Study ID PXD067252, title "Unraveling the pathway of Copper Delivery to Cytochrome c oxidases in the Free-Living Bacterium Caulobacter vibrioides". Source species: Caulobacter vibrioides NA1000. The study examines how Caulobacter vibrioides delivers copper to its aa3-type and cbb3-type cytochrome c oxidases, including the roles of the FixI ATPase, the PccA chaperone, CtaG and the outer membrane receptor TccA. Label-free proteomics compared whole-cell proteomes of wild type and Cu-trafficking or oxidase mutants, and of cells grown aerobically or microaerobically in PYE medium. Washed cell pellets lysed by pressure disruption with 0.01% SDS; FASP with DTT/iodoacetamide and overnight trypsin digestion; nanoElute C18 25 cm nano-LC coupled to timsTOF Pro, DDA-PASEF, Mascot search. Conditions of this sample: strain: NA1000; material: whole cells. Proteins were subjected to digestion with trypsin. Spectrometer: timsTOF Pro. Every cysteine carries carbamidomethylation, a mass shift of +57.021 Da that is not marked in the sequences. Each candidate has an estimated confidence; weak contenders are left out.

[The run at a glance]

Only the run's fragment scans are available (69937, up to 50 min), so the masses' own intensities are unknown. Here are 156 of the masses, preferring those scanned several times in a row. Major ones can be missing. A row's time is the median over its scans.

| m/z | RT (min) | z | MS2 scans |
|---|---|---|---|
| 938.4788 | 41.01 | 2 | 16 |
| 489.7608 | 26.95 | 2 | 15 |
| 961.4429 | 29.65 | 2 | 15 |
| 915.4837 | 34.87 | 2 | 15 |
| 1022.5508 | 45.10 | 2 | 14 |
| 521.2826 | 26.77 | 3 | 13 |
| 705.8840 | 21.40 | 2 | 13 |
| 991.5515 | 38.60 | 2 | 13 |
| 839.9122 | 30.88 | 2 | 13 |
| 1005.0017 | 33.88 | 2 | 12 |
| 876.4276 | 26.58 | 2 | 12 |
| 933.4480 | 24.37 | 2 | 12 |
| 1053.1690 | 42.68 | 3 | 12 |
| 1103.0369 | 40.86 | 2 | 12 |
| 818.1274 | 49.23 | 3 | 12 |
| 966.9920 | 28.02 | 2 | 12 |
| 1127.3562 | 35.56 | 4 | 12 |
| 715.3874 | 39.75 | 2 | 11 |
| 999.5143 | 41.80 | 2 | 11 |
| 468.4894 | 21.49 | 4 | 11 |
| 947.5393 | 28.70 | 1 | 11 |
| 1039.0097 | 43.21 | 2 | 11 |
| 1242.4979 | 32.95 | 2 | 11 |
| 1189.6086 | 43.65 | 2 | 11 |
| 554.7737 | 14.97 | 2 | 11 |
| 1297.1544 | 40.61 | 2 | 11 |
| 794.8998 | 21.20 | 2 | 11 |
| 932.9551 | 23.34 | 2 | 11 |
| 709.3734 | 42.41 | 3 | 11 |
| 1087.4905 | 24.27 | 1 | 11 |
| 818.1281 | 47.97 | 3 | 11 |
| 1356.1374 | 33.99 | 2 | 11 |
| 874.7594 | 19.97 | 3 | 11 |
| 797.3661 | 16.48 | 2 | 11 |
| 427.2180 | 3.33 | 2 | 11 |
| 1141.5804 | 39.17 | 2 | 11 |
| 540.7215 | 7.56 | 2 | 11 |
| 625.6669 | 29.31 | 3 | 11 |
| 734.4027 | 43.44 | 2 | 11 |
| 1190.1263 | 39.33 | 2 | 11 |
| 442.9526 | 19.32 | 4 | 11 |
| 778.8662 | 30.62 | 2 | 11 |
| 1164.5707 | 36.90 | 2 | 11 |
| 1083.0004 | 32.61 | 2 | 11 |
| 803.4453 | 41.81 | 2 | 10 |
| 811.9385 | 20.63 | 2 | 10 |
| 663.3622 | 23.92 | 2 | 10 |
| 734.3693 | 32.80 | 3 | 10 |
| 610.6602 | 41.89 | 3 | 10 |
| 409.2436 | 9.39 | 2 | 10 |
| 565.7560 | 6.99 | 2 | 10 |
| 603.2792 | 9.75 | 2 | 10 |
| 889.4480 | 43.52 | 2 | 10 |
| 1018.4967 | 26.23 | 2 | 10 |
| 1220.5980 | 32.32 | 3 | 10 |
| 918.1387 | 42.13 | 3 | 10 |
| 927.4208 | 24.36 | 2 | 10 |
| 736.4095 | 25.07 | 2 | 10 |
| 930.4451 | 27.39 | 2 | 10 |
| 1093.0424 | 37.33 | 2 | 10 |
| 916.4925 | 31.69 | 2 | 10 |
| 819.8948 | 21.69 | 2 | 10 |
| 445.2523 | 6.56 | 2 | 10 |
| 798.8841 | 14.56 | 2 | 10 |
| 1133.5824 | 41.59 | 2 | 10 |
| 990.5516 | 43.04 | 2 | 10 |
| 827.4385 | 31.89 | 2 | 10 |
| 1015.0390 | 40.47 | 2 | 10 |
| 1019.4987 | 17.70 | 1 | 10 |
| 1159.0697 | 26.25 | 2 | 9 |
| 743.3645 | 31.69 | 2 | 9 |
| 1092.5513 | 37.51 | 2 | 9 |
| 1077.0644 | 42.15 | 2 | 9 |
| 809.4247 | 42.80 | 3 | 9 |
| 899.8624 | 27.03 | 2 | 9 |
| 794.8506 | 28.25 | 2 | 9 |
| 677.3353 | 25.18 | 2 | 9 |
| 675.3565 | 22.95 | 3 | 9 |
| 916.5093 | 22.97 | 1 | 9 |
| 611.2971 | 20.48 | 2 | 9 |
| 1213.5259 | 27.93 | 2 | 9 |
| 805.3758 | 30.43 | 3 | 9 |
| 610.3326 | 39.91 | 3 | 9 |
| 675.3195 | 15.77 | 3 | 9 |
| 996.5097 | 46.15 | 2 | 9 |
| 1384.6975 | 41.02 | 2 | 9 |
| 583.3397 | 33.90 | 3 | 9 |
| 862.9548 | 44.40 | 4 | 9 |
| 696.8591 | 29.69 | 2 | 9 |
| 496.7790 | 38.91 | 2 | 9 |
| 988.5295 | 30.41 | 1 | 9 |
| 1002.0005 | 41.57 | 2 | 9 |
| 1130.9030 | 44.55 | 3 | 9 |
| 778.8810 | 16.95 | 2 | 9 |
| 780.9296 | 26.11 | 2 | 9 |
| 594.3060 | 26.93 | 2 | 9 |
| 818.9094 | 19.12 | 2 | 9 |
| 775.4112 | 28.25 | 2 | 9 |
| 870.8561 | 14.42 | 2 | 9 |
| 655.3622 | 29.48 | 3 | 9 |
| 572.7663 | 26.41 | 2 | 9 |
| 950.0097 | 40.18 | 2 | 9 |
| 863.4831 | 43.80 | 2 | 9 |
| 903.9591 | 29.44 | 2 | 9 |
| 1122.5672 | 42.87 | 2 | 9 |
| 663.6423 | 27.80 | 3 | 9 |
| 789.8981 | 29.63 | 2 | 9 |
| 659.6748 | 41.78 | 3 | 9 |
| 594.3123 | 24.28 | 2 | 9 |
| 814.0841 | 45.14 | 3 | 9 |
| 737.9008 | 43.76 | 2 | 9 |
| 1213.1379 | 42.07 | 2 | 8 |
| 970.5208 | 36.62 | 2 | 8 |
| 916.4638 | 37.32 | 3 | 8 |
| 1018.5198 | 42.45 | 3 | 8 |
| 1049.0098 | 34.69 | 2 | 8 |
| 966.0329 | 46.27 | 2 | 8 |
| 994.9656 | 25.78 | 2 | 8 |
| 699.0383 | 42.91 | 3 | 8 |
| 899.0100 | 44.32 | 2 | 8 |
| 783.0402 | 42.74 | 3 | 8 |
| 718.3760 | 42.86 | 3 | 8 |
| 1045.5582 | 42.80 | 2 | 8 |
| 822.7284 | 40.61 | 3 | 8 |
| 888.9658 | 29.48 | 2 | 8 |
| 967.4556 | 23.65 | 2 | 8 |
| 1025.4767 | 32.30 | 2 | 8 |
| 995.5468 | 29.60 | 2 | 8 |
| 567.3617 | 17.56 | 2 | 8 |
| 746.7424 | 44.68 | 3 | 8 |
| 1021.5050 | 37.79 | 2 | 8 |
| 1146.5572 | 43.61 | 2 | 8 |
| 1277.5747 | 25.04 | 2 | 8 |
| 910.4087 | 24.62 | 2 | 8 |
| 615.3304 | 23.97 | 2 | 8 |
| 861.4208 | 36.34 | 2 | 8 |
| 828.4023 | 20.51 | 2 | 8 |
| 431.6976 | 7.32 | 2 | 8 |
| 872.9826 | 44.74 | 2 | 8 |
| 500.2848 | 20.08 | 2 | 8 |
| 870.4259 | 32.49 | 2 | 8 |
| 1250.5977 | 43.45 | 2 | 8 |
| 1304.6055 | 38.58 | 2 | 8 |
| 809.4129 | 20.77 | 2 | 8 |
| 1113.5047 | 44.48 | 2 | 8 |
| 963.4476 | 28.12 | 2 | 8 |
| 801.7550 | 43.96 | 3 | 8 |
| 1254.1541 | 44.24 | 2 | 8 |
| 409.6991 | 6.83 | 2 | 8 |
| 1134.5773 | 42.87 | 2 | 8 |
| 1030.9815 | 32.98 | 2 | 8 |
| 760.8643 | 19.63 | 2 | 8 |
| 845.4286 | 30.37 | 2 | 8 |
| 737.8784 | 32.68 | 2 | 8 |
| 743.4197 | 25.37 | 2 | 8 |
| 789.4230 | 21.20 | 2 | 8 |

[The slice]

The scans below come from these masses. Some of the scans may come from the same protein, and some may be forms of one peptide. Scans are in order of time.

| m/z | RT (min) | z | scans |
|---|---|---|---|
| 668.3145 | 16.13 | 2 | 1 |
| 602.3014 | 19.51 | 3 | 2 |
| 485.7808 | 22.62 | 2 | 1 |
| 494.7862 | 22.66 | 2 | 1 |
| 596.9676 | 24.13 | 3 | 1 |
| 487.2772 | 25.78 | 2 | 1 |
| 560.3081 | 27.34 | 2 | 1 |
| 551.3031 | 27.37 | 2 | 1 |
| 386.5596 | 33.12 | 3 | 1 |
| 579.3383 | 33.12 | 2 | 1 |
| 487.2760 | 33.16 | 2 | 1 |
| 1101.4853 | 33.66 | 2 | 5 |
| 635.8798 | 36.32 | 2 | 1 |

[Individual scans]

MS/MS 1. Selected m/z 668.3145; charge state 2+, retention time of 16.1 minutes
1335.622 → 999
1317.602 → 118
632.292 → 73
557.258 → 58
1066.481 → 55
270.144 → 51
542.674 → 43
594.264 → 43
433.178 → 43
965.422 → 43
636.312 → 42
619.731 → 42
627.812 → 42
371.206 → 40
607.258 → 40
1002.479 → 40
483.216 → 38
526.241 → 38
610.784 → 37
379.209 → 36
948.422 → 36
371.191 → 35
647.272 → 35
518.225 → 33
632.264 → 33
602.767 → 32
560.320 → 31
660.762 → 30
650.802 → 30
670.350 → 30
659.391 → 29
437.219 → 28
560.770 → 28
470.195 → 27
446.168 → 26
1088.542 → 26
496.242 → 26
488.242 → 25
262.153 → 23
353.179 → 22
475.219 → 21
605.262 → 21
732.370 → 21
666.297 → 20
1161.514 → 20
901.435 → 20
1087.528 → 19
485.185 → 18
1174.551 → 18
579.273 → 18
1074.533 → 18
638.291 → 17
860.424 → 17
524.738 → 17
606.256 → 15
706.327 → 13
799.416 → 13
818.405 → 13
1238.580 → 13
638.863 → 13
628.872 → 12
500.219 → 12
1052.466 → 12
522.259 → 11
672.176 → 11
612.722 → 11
Putative IDs:
#1 PTATM[Oxidation]SVEAQER 0.99
Peak annotations:
270.14 → b(3)
353.18 → b(4)-H2O
371.19 → b(4)
483.22 → y(8)²⁺
500.22 → b(5)-H2O
518.23 → b(5)
524.74 → y(9)-H2O²⁺
605.26 → b(6)
610.78 → y(11)-H2O²⁺
632.29 → y(5)
636.31 → precursor-CH4SO²⁺
818.41 → y(7)
901.44 → y(8)-CH4SO
948.42 → y(8)-NH3
965.42 → y(8)
1002.48 → y(9)-CH4SO
1066.48 → y(9)
1161.51 → b(11)
1238.58 → y(11)
1335.62 → precursor

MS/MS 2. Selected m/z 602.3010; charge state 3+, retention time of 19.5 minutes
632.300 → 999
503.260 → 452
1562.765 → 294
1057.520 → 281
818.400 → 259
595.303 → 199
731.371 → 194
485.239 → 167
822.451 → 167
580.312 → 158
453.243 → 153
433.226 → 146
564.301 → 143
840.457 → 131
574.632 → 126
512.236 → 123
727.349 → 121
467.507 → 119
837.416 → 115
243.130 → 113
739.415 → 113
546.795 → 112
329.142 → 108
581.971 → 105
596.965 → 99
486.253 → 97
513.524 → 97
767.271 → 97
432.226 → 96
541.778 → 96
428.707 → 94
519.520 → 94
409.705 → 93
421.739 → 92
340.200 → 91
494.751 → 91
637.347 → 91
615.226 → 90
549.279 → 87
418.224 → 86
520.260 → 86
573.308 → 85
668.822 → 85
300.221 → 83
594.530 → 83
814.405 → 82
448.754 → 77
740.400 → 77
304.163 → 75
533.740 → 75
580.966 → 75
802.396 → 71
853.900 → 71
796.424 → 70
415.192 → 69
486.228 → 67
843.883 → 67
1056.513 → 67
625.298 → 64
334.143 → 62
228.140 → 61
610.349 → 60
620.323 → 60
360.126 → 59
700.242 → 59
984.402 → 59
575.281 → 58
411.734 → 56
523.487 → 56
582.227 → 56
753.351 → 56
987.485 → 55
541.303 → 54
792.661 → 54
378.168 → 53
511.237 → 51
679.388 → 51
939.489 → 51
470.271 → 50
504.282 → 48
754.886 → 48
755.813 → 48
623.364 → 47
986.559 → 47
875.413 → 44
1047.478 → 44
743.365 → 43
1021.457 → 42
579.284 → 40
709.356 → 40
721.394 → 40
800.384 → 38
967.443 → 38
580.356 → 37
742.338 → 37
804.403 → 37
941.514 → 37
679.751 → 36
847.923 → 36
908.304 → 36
Compared with scan 1, the neutral mass is about 469.27 Da heavier. Shared peaks include scan 1's y(5) and y(7). Moved by the same mass: scan 1's b(3) to 739.42 (b(7) here), b(4) to 840.46 (b(8) here), b(5) to 987.49 (b(9) here).
Putative IDs:
#1 LEARPTATM[Oxidation]SVEAQER 0.99
Peak annotations:
243.13 → b(2)
304.16 → y(2)
334.14 → M[Oxidation]SV internal
409.71 → y(7)²⁺
411.73 → b(8)-H2O²⁺
415.19 → y(3)-NH3
432.23 → y(3)
453.24 → b(4)-NH3
470.27 → b(4)
485.24 → y(4)-H2O
486.23 → y(4)-NH3
503.26 → y(4)
533.74 → y(9)²⁺
580.97 → precursor-CH4SO³⁺
632.30 → y(5)
721.39 → b(7)-H2O
731.37 → y(6)
739.42 → b(7)
800.38 → y(7)-H2O
818.40 → y(7)
822.45 → b(8)-H2O
837.42 → y(15)-H2O²⁺
840.46 → b(8)
987.49 → b(9)
1056.51 → b(10)-H2O
1562.77 → y(14)

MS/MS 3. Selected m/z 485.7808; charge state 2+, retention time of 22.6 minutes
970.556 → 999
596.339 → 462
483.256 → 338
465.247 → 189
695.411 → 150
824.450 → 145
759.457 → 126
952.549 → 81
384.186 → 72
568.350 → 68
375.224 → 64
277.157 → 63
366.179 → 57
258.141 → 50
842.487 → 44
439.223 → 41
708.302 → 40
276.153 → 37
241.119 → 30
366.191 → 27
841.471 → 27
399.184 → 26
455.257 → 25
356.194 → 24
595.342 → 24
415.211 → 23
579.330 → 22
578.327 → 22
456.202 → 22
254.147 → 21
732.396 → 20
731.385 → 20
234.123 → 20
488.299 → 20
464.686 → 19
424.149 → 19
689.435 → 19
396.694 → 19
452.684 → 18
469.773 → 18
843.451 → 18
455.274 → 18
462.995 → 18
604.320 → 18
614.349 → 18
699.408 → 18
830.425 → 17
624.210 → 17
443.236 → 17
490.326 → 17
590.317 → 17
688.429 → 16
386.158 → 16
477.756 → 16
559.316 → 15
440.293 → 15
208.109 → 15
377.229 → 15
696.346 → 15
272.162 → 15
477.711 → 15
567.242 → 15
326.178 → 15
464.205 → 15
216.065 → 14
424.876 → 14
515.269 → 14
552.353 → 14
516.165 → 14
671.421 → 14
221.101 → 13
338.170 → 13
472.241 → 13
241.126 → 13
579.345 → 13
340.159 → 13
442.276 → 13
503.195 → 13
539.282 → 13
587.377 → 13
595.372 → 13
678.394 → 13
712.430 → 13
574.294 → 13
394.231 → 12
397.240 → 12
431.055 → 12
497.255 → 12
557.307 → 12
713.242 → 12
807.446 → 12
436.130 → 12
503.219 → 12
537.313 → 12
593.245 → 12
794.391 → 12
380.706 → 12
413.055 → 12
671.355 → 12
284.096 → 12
Putative IDs:
#1 QT[Dehydrated]ATVLVEK 0.90
Peak annotations:
258.14 → y(2)-H2O
272.16 → ATV internal
276.15 → y(2)
356.19 → a(4)
366.18 → b(4)-H2O
375.22 → y(3)
384.19 → b(4)
465.25 → b(5)-H2O
483.26 → b(5)
488.30 → y(4)
578.33 → b(6)-H2O
587.38 → y(5)
596.34 → b(6)
678.39 → b(7)-NH3
688.43 → y(6)
695.41 → b(7)
759.46 → y(7)
824.45 → b(8)
842.49 → y(8)
970.56 → precursor

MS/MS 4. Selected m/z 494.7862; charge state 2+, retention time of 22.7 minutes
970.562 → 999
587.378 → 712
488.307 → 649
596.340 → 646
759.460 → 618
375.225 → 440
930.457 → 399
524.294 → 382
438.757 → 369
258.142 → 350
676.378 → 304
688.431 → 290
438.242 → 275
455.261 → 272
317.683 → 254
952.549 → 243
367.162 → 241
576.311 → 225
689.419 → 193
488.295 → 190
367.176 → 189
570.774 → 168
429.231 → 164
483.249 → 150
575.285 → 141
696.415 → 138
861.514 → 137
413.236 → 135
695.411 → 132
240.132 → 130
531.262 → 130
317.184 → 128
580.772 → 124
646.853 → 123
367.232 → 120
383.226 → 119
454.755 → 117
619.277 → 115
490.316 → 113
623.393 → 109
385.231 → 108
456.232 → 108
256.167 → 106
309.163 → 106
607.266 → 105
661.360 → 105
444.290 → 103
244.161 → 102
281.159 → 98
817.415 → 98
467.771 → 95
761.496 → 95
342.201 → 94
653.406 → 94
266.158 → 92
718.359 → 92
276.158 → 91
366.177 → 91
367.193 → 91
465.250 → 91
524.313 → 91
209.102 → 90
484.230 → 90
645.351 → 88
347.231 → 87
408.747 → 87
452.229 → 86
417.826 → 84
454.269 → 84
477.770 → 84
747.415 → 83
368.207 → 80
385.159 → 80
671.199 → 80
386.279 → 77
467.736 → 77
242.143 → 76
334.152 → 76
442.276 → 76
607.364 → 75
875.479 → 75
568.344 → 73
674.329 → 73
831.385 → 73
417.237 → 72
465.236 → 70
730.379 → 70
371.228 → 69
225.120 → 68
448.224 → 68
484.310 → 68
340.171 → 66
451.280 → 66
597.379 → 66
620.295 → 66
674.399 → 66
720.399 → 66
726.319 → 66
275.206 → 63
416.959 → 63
Compared with scan 3, the neutral mass is about 18.01 Da heavier. Shared peaks include that scan's y(2), y(3), y(4), y(5), y(6) and y(7).
Putative IDs:
#1 QTATVLVEK 0.99
Peak annotations:
258.14 → y(2)-H2O
276.16 → y(2)
342.20 → LVE internal
371.23 → y(7)-H2O²⁺
375.23 → y(3)
483.25 → b(5)-H2O
488.31 → y(4)
587.38 → y(5)
596.34 → b(6)-H2O
688.43 → y(6)
695.41 → b(7)-H2O
759.46 → y(7)

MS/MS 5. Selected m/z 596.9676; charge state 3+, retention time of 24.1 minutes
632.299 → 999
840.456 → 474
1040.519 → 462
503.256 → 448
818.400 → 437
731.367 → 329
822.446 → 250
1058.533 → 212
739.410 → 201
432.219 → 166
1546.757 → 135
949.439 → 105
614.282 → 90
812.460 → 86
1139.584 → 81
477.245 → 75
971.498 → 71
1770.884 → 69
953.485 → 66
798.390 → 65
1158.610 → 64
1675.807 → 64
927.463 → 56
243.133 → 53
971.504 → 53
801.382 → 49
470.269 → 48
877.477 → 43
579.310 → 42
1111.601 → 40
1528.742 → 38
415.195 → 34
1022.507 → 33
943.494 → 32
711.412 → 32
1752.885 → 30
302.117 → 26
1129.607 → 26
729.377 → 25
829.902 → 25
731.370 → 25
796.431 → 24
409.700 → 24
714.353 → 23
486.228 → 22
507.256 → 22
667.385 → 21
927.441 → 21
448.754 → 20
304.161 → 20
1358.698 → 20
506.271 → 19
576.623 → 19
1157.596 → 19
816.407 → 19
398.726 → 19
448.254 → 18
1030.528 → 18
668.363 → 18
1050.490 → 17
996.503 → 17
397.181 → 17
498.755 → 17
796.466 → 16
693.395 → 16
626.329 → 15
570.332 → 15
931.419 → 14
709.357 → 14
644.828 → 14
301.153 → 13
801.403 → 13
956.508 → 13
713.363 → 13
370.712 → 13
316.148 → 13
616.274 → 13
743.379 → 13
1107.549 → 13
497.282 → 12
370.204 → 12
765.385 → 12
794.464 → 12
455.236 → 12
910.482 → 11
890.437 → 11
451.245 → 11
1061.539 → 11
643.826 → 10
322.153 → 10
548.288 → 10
Against scan 2, this peptide measures about 16.00 Da lighter. Shared peaks include scan 2's b(8), y(2), y(3), y(4), y(5), y(6), y(7) and y(7)²⁺. Shifted by that mass: scan 2's b(9) to 971.50, y(14) to 1546.76.
Putative IDs:
#1 LEARPTATMSVEAQER 0.99
Peak annotations:
243.13 → b(2)
304.16 → y(2)
316.15 → SVE internal
370.20 → b(7)²⁺
409.70 → y(7)²⁺
415.20 → y(3)-NH3
432.22 → y(3)
470.27 → b(4)
477.25 → b(9)-H2O²⁺
486.23 → y(4)-NH3
503.26 → y(4)
579.31 → b(11)²⁺
614.28 → y(5)-H2O
632.30 → y(5)
643.83 → b(12)²⁺
668.36 → b(6)
711.41 → a(7)
713.36 → y(6)-H2O
731.37 → y(6)
739.41 → b(7)
743.38 → b(14)²⁺
801.38 → y(7)-NH3
812.46 → a(8)
818.40 → y(7)
822.45 → b(8)-H2O
829.90 → y(15)-NH3²⁺
840.46 → b(8)
931.42 → y(8)-H2O
949.44 → y(8)
953.49 → b(9)-H2O
971.50 → b(9)
1030.53 → a(10)
1040.52 → b(10)-H2O
1050.49 → y(9)
1058.53 → b(10)
1129.61 → a(11)
1139.58 → b(11)-H2O
1157.60 → b(11)
1528.74 → y(14)-H2O
1546.76 → y(14)
1675.81 → y(15)

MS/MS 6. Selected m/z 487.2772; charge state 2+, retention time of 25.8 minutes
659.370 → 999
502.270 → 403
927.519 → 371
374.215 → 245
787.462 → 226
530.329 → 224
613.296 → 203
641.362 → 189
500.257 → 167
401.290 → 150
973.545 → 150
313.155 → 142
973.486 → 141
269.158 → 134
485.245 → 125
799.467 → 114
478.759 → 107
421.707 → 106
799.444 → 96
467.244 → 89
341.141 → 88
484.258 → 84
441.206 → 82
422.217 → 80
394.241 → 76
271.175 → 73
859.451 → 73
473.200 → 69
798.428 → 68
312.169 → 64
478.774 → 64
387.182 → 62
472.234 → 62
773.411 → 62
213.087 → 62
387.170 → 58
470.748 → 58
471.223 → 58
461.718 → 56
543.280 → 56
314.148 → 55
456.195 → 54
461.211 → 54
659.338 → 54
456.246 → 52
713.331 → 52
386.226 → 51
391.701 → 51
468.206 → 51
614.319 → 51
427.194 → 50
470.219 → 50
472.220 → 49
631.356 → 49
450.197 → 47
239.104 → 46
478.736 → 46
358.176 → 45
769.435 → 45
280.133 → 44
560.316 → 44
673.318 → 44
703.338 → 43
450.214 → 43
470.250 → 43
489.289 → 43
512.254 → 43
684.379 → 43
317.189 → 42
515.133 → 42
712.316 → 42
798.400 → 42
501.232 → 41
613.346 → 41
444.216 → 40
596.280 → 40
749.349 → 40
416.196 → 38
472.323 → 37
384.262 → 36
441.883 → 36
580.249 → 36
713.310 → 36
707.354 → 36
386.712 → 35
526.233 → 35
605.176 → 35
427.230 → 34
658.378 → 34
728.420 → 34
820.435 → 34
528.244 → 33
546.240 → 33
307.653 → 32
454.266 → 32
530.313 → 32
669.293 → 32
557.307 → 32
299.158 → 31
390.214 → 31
Putative IDs:
#1 WKEEILR 0.95
Peak annotations:
271.18 → y(2)-NH3
384.26 → y(3)-NH3
391.70 → b(6)-NH3²⁺
394.24 → y(6)²⁺
401.29 → y(3)
427.19 → b(3)-NH3
444.22 → b(3)
478.76 → precursor-NH3²⁺
530.33 → y(4)
641.36 → y(5)-H2O
659.37 → y(5)
787.46 → y(6)
799.44 → b(6)
973.55 → precursor

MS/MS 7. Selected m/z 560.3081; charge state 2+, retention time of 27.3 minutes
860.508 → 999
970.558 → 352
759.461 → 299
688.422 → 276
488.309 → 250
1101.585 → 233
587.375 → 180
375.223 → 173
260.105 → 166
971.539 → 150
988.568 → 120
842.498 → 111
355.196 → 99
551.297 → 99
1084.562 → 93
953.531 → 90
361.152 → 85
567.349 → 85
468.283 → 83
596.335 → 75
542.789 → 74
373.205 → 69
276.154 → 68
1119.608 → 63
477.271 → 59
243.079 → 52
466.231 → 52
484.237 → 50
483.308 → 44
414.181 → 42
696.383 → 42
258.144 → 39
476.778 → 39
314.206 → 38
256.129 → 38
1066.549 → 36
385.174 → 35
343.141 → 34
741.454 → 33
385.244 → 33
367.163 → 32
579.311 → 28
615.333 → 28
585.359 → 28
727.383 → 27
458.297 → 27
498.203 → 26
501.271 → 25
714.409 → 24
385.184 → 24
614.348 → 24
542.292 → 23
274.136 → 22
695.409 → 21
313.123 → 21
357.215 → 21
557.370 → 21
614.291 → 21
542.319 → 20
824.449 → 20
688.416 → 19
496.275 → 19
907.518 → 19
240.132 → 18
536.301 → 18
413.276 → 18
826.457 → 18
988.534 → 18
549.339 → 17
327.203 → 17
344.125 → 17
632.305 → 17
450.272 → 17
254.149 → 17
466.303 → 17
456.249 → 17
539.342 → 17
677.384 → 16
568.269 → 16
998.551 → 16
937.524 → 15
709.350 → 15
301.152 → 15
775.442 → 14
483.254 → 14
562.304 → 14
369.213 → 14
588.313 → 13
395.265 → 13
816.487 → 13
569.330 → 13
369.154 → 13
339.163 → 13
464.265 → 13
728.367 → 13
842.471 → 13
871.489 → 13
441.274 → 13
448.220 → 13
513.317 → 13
Against scan 4, this peptide measures about 131.04 Da heavier. Recurring here: that scan's y(2), y(3), y(4), y(5), y(6) and y(7).
Putative IDs:
#1 MQTATVLVEK 0.99
Peak annotations:
243.08 → b(2)-NH3
258.14 → y(2)-H2O
260.11 → b(2)
276.15 → y(2)
301.15 → QTA internal
314.21 → TVL internal
343.14 → b(3)-H2O
344.13 → b(3)-NH3
357.22 → y(3)-H2O
361.15 → b(3)
373.21 → TATV internal
375.22 → y(3)
385.24 → ATVL internal
413.28 → TVLV internal
414.18 → b(4)-H2O
488.31 → y(4)
551.30 → precursor-H2O²⁺
587.38 → y(5)
614.29 → b(6)-H2O
632.31 → b(6)
688.42 → y(6)
727.38 → b(7)-H2O
728.37 → b(7)-NH3
741.45 → y(7)-H2O
759.46 → y(7)
842.50 → y(8)-H2O
860.51 → y(8)
970.56 → y(9)-H2O
971.54 → y(9)-NH3
988.57 → y(9)
1119.61 → precursor

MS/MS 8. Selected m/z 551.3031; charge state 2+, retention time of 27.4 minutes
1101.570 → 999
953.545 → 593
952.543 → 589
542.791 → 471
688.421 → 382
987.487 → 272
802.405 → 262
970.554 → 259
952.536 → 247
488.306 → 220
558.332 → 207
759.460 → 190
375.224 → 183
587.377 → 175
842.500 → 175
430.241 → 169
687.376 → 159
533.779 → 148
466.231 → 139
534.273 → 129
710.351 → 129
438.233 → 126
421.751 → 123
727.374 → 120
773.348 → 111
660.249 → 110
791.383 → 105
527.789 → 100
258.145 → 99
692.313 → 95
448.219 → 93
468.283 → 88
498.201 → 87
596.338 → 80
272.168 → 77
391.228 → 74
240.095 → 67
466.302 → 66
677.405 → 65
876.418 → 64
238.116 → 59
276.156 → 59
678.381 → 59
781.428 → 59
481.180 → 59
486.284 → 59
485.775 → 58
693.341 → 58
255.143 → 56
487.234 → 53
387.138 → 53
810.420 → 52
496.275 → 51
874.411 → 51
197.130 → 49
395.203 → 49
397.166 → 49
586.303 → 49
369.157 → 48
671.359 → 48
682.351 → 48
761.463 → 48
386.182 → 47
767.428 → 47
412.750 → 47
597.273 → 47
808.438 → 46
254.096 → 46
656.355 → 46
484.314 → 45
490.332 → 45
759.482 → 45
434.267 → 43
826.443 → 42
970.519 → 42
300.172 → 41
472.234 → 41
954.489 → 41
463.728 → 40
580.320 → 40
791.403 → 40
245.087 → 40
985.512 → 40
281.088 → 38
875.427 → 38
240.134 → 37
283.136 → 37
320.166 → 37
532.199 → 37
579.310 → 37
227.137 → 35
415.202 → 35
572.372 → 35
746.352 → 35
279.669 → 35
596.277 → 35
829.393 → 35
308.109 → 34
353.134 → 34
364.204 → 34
Against scan 7, the neutral mass is about 18.01 Da lighter. The peaks in common include that scan's y(2), y(3), y(4), y(5), y(6) and y(7). Moved by the same mass: that scan's y(8) to 842.50, y(9) to 970.55.
Putative IDs:
#1 MQT[Dehydrated]ATVLVEK 0.90
Peak annotations:
258.15 → y(2)-H2O
276.16 → y(2)
375.22 → y(3)
412.75 → y(8)-H2O²⁺
421.75 → y(8)²⁺
485.78 → y(9)²⁺
488.31 → y(4)
498.20 → b(5)-NH3
542.79 → precursor-NH3²⁺
587.38 → y(5)
596.28 → b(6)-H2O
597.27 → b(6)-NH3
688.42 → y(6)
710.35 → b(7)-NH3
727.37 → b(7)
759.46 → y(7)
808.44 → b(8)-H2O
826.44 → b(8)
842.50 → y(8)
952.54 → y(9)-H2O
953.55 → y(9)-NH3
970.55 → y(9)

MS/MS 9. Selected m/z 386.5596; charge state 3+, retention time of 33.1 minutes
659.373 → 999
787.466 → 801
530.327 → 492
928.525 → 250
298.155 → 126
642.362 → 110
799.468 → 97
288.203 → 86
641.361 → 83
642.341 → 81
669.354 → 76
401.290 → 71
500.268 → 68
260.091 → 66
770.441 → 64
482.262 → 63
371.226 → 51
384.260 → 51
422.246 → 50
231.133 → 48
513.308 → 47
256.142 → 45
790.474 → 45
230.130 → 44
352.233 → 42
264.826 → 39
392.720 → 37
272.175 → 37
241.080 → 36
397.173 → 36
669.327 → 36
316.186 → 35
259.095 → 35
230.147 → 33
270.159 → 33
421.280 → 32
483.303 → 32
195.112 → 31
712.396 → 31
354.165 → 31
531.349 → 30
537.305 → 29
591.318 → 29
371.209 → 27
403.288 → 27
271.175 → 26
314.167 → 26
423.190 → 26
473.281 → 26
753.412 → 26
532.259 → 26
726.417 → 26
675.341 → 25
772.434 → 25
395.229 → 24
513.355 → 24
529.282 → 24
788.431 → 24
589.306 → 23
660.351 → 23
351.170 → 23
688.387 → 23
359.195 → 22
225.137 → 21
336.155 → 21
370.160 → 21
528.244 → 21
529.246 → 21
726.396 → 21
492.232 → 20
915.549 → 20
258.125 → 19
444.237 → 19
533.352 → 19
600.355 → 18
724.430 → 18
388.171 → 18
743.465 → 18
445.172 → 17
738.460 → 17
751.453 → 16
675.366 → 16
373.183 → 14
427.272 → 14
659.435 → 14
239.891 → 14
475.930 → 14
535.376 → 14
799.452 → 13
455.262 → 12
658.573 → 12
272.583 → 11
Relative to scan 6, the neutral mass is about 184.12 Da heavier. Shared peaks include scan 6's y(3), y(4), y(5) and y(6).
Putative IDs:
#1 LAWKEEILR 0.99
Peak annotations:
230.13 → AW-CO internal
258.13 → AW internal
271.18 → y(2)-NH3
288.20 → y(2)
371.21 → b(3)
384.26 → y(3)-NH3
401.29 → y(3)
500.27 → KEEI internal
513.31 → y(4)-NH3
530.33 → y(4)
641.36 → y(5)-H2O
642.34 → y(5)-NH3
659.37 → y(5)
770.44 → y(6)-NH3
787.47 → y(6)

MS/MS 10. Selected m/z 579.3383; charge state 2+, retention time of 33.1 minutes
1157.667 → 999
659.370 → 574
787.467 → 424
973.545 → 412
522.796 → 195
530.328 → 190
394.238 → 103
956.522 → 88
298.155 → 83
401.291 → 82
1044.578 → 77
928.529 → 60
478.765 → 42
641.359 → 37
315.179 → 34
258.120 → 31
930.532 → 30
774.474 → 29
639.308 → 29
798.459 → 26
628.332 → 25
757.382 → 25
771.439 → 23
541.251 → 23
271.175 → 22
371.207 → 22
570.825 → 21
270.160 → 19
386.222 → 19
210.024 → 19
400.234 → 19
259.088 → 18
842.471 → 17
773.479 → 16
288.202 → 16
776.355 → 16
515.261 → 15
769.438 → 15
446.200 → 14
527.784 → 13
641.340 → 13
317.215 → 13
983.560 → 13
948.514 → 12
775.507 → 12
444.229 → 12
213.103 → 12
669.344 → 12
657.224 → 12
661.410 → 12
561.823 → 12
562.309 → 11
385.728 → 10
The same neutral mass as scan 9, in a different charge state and at about the same time. Recurring here: that scan's b(3), y(2), y(3), y(4), y(5) and y(6).
Putative IDs:
#1 LAWKEEILR 0.99
Peak annotations:
271.18 → y(2)-NH3
288.20 → y(2)
315.18 → WK internal
371.21 → b(3)
385.73 → y(6)-NH3²⁺
394.24 → y(6)²⁺
401.29 → y(3)
478.77 → y(7)-NH3²⁺
515.26 → AWKE internal
522.80 → y(8)²⁺
530.33 → y(4)
570.83 → precursor-NH3²⁺
641.36 → y(5)-H2O
659.37 → y(5)
757.38 → b(6)
787.47 → y(6)
956.52 → y(7)-NH3
973.55 → y(7)
983.56 → b(8)
1044.58 → y(8)
1157.67 → precursor

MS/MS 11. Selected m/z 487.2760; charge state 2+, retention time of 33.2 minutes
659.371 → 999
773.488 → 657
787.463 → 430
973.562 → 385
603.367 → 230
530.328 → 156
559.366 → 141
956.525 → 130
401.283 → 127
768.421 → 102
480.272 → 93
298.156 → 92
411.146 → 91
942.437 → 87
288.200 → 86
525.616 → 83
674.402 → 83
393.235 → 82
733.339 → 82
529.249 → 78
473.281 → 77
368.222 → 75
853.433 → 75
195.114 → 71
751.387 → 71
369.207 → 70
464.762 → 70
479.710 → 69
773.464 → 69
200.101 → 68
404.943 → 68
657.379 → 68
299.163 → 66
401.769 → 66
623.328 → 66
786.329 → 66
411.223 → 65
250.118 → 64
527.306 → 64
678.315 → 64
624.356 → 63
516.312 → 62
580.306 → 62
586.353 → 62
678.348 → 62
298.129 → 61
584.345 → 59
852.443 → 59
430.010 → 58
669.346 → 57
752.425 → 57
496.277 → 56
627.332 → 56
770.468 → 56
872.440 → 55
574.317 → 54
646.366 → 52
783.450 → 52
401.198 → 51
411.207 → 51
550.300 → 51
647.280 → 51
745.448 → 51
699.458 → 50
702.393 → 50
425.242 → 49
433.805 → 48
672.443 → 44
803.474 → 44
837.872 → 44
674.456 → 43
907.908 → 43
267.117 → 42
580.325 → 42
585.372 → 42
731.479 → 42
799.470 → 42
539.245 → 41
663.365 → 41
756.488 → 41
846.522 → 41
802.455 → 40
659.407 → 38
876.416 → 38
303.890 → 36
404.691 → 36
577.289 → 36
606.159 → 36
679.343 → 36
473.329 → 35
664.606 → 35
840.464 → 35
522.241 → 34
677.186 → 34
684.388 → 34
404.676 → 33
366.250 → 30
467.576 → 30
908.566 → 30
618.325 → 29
Same precursor as scan 6, but 7 min later. Recurring here: scan 6's y(3), y(4), y(5) and y(6).
Putative IDs:
#1 WKEEILR 0.98
Peak annotations:
288.20 → y(2)
298.16 → b(2)-NH3
401.28 → y(3)
530.33 → y(4)
659.37 → y(5)
787.46 → y(6)

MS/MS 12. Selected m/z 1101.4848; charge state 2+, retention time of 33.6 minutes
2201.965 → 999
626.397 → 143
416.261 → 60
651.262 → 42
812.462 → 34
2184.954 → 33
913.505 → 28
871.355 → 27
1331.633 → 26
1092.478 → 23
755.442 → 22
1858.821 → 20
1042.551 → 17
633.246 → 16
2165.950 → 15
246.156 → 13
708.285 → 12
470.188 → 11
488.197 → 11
Putative IDs:
#1 VEDGSYGYCEETGEPIGLAR 0.99
Peak annotations:
246.16 → y(2)
416.26 → y(4)
470.19 → b(5)-H2O
488.20 → b(5)
626.40 → y(6)
633.25 → b(6)-H2O
651.26 → b(6)
708.29 → b(7)
755.44 → y(7)
812.46 → y(8)
913.51 → y(9)
1042.55 → y(10)
1092.48 → precursor-H2O²⁺
1331.63 → y(12)
1858.82 → y(17)
2201.97 → precursor

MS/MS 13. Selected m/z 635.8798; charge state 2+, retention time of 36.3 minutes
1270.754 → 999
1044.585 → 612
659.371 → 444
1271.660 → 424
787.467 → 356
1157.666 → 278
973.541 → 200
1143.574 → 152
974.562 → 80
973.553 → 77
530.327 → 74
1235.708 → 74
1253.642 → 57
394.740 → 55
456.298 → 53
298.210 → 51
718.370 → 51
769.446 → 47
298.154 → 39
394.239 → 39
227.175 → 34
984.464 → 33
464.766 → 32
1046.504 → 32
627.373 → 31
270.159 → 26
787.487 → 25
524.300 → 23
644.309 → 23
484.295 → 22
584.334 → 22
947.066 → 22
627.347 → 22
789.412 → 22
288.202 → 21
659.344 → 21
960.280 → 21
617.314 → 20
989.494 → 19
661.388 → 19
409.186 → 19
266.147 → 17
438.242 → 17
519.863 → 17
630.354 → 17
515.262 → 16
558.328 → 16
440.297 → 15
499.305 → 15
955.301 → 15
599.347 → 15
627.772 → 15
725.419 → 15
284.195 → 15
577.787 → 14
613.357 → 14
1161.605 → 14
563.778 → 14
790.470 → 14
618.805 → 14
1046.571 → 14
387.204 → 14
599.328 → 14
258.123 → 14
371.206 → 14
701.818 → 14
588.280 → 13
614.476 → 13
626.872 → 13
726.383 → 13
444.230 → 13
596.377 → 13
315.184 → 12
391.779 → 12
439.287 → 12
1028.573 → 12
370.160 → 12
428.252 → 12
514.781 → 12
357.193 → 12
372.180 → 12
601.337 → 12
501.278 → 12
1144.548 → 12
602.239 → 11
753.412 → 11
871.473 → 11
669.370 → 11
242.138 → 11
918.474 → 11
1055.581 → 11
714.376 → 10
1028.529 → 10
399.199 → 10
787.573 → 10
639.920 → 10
Against scan 10, the neutral mass is about 113.08 Da heavier. Recurring here: scan 10's y(2), y(4), y(5), y(6), y(6)²⁺, y(7) and y(8). Shifted by that mass: that scan's b(3) to 484.30 (b(4) here).
Putative IDs:
#1 LLAWKEEILR 0.99
Peak annotations:
227.18 → b(2)
258.12 → AW internal
288.20 → y(2)
298.21 → b(3)
371.21 → LAW internal
394.24 → y(6)²⁺
456.30 → a(4)
484.30 → b(4)
499.31 → LAWK internal
515.26 → AWKE internal
530.33 → y(4)
626.87 → precursor-H2O²⁺
627.37 → precursor-NH3²⁺
659.37 → y(5)
769.45 → y(6)-H2O
787.47 → y(6)
973.54 → y(7)
1044.59 → y(8)
1157.67 → y(9)
1270.75 → precursor

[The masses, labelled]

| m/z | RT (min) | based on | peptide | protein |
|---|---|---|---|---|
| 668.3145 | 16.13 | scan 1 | PTATM[Oxidation]SVEAQER | dksA |
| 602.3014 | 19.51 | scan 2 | LEARPTATM[Oxidation]SVEAQER | dksA |
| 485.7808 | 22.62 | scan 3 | QT[Dehydrated]ATVLVEK | dksA |
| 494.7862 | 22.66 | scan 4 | QTATVLVEK | dksA |
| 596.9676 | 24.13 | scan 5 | LEARPTATMSVEAQER | dksA |
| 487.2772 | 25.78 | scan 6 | WKEEILR | dksA |
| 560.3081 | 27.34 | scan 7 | MQTATVLVEK | dksA |
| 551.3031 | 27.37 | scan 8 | MQT[Dehydrated]ATVLVEK | dksA |
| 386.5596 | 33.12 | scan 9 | LAWKEEILR | dksA |
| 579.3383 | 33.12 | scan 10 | LAWKEEILR | dksA |
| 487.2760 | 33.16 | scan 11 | WKEEILR | dksA |
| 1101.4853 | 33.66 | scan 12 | VEDGSYGYCEETGEPIGLAR | dksA |
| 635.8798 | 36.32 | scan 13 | LLAWKEEILR | dksA |

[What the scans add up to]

- Scans 1, 2, 3, 4, 5, 6, 7, 8, 9, 10, 11, 12 and 13: 8 peptides of RNA polymerase-binding transcription factor DksA (dksA, B8H0C0). These scans cover residues 1-10, 34-43 and 96-131 of its 142 residues.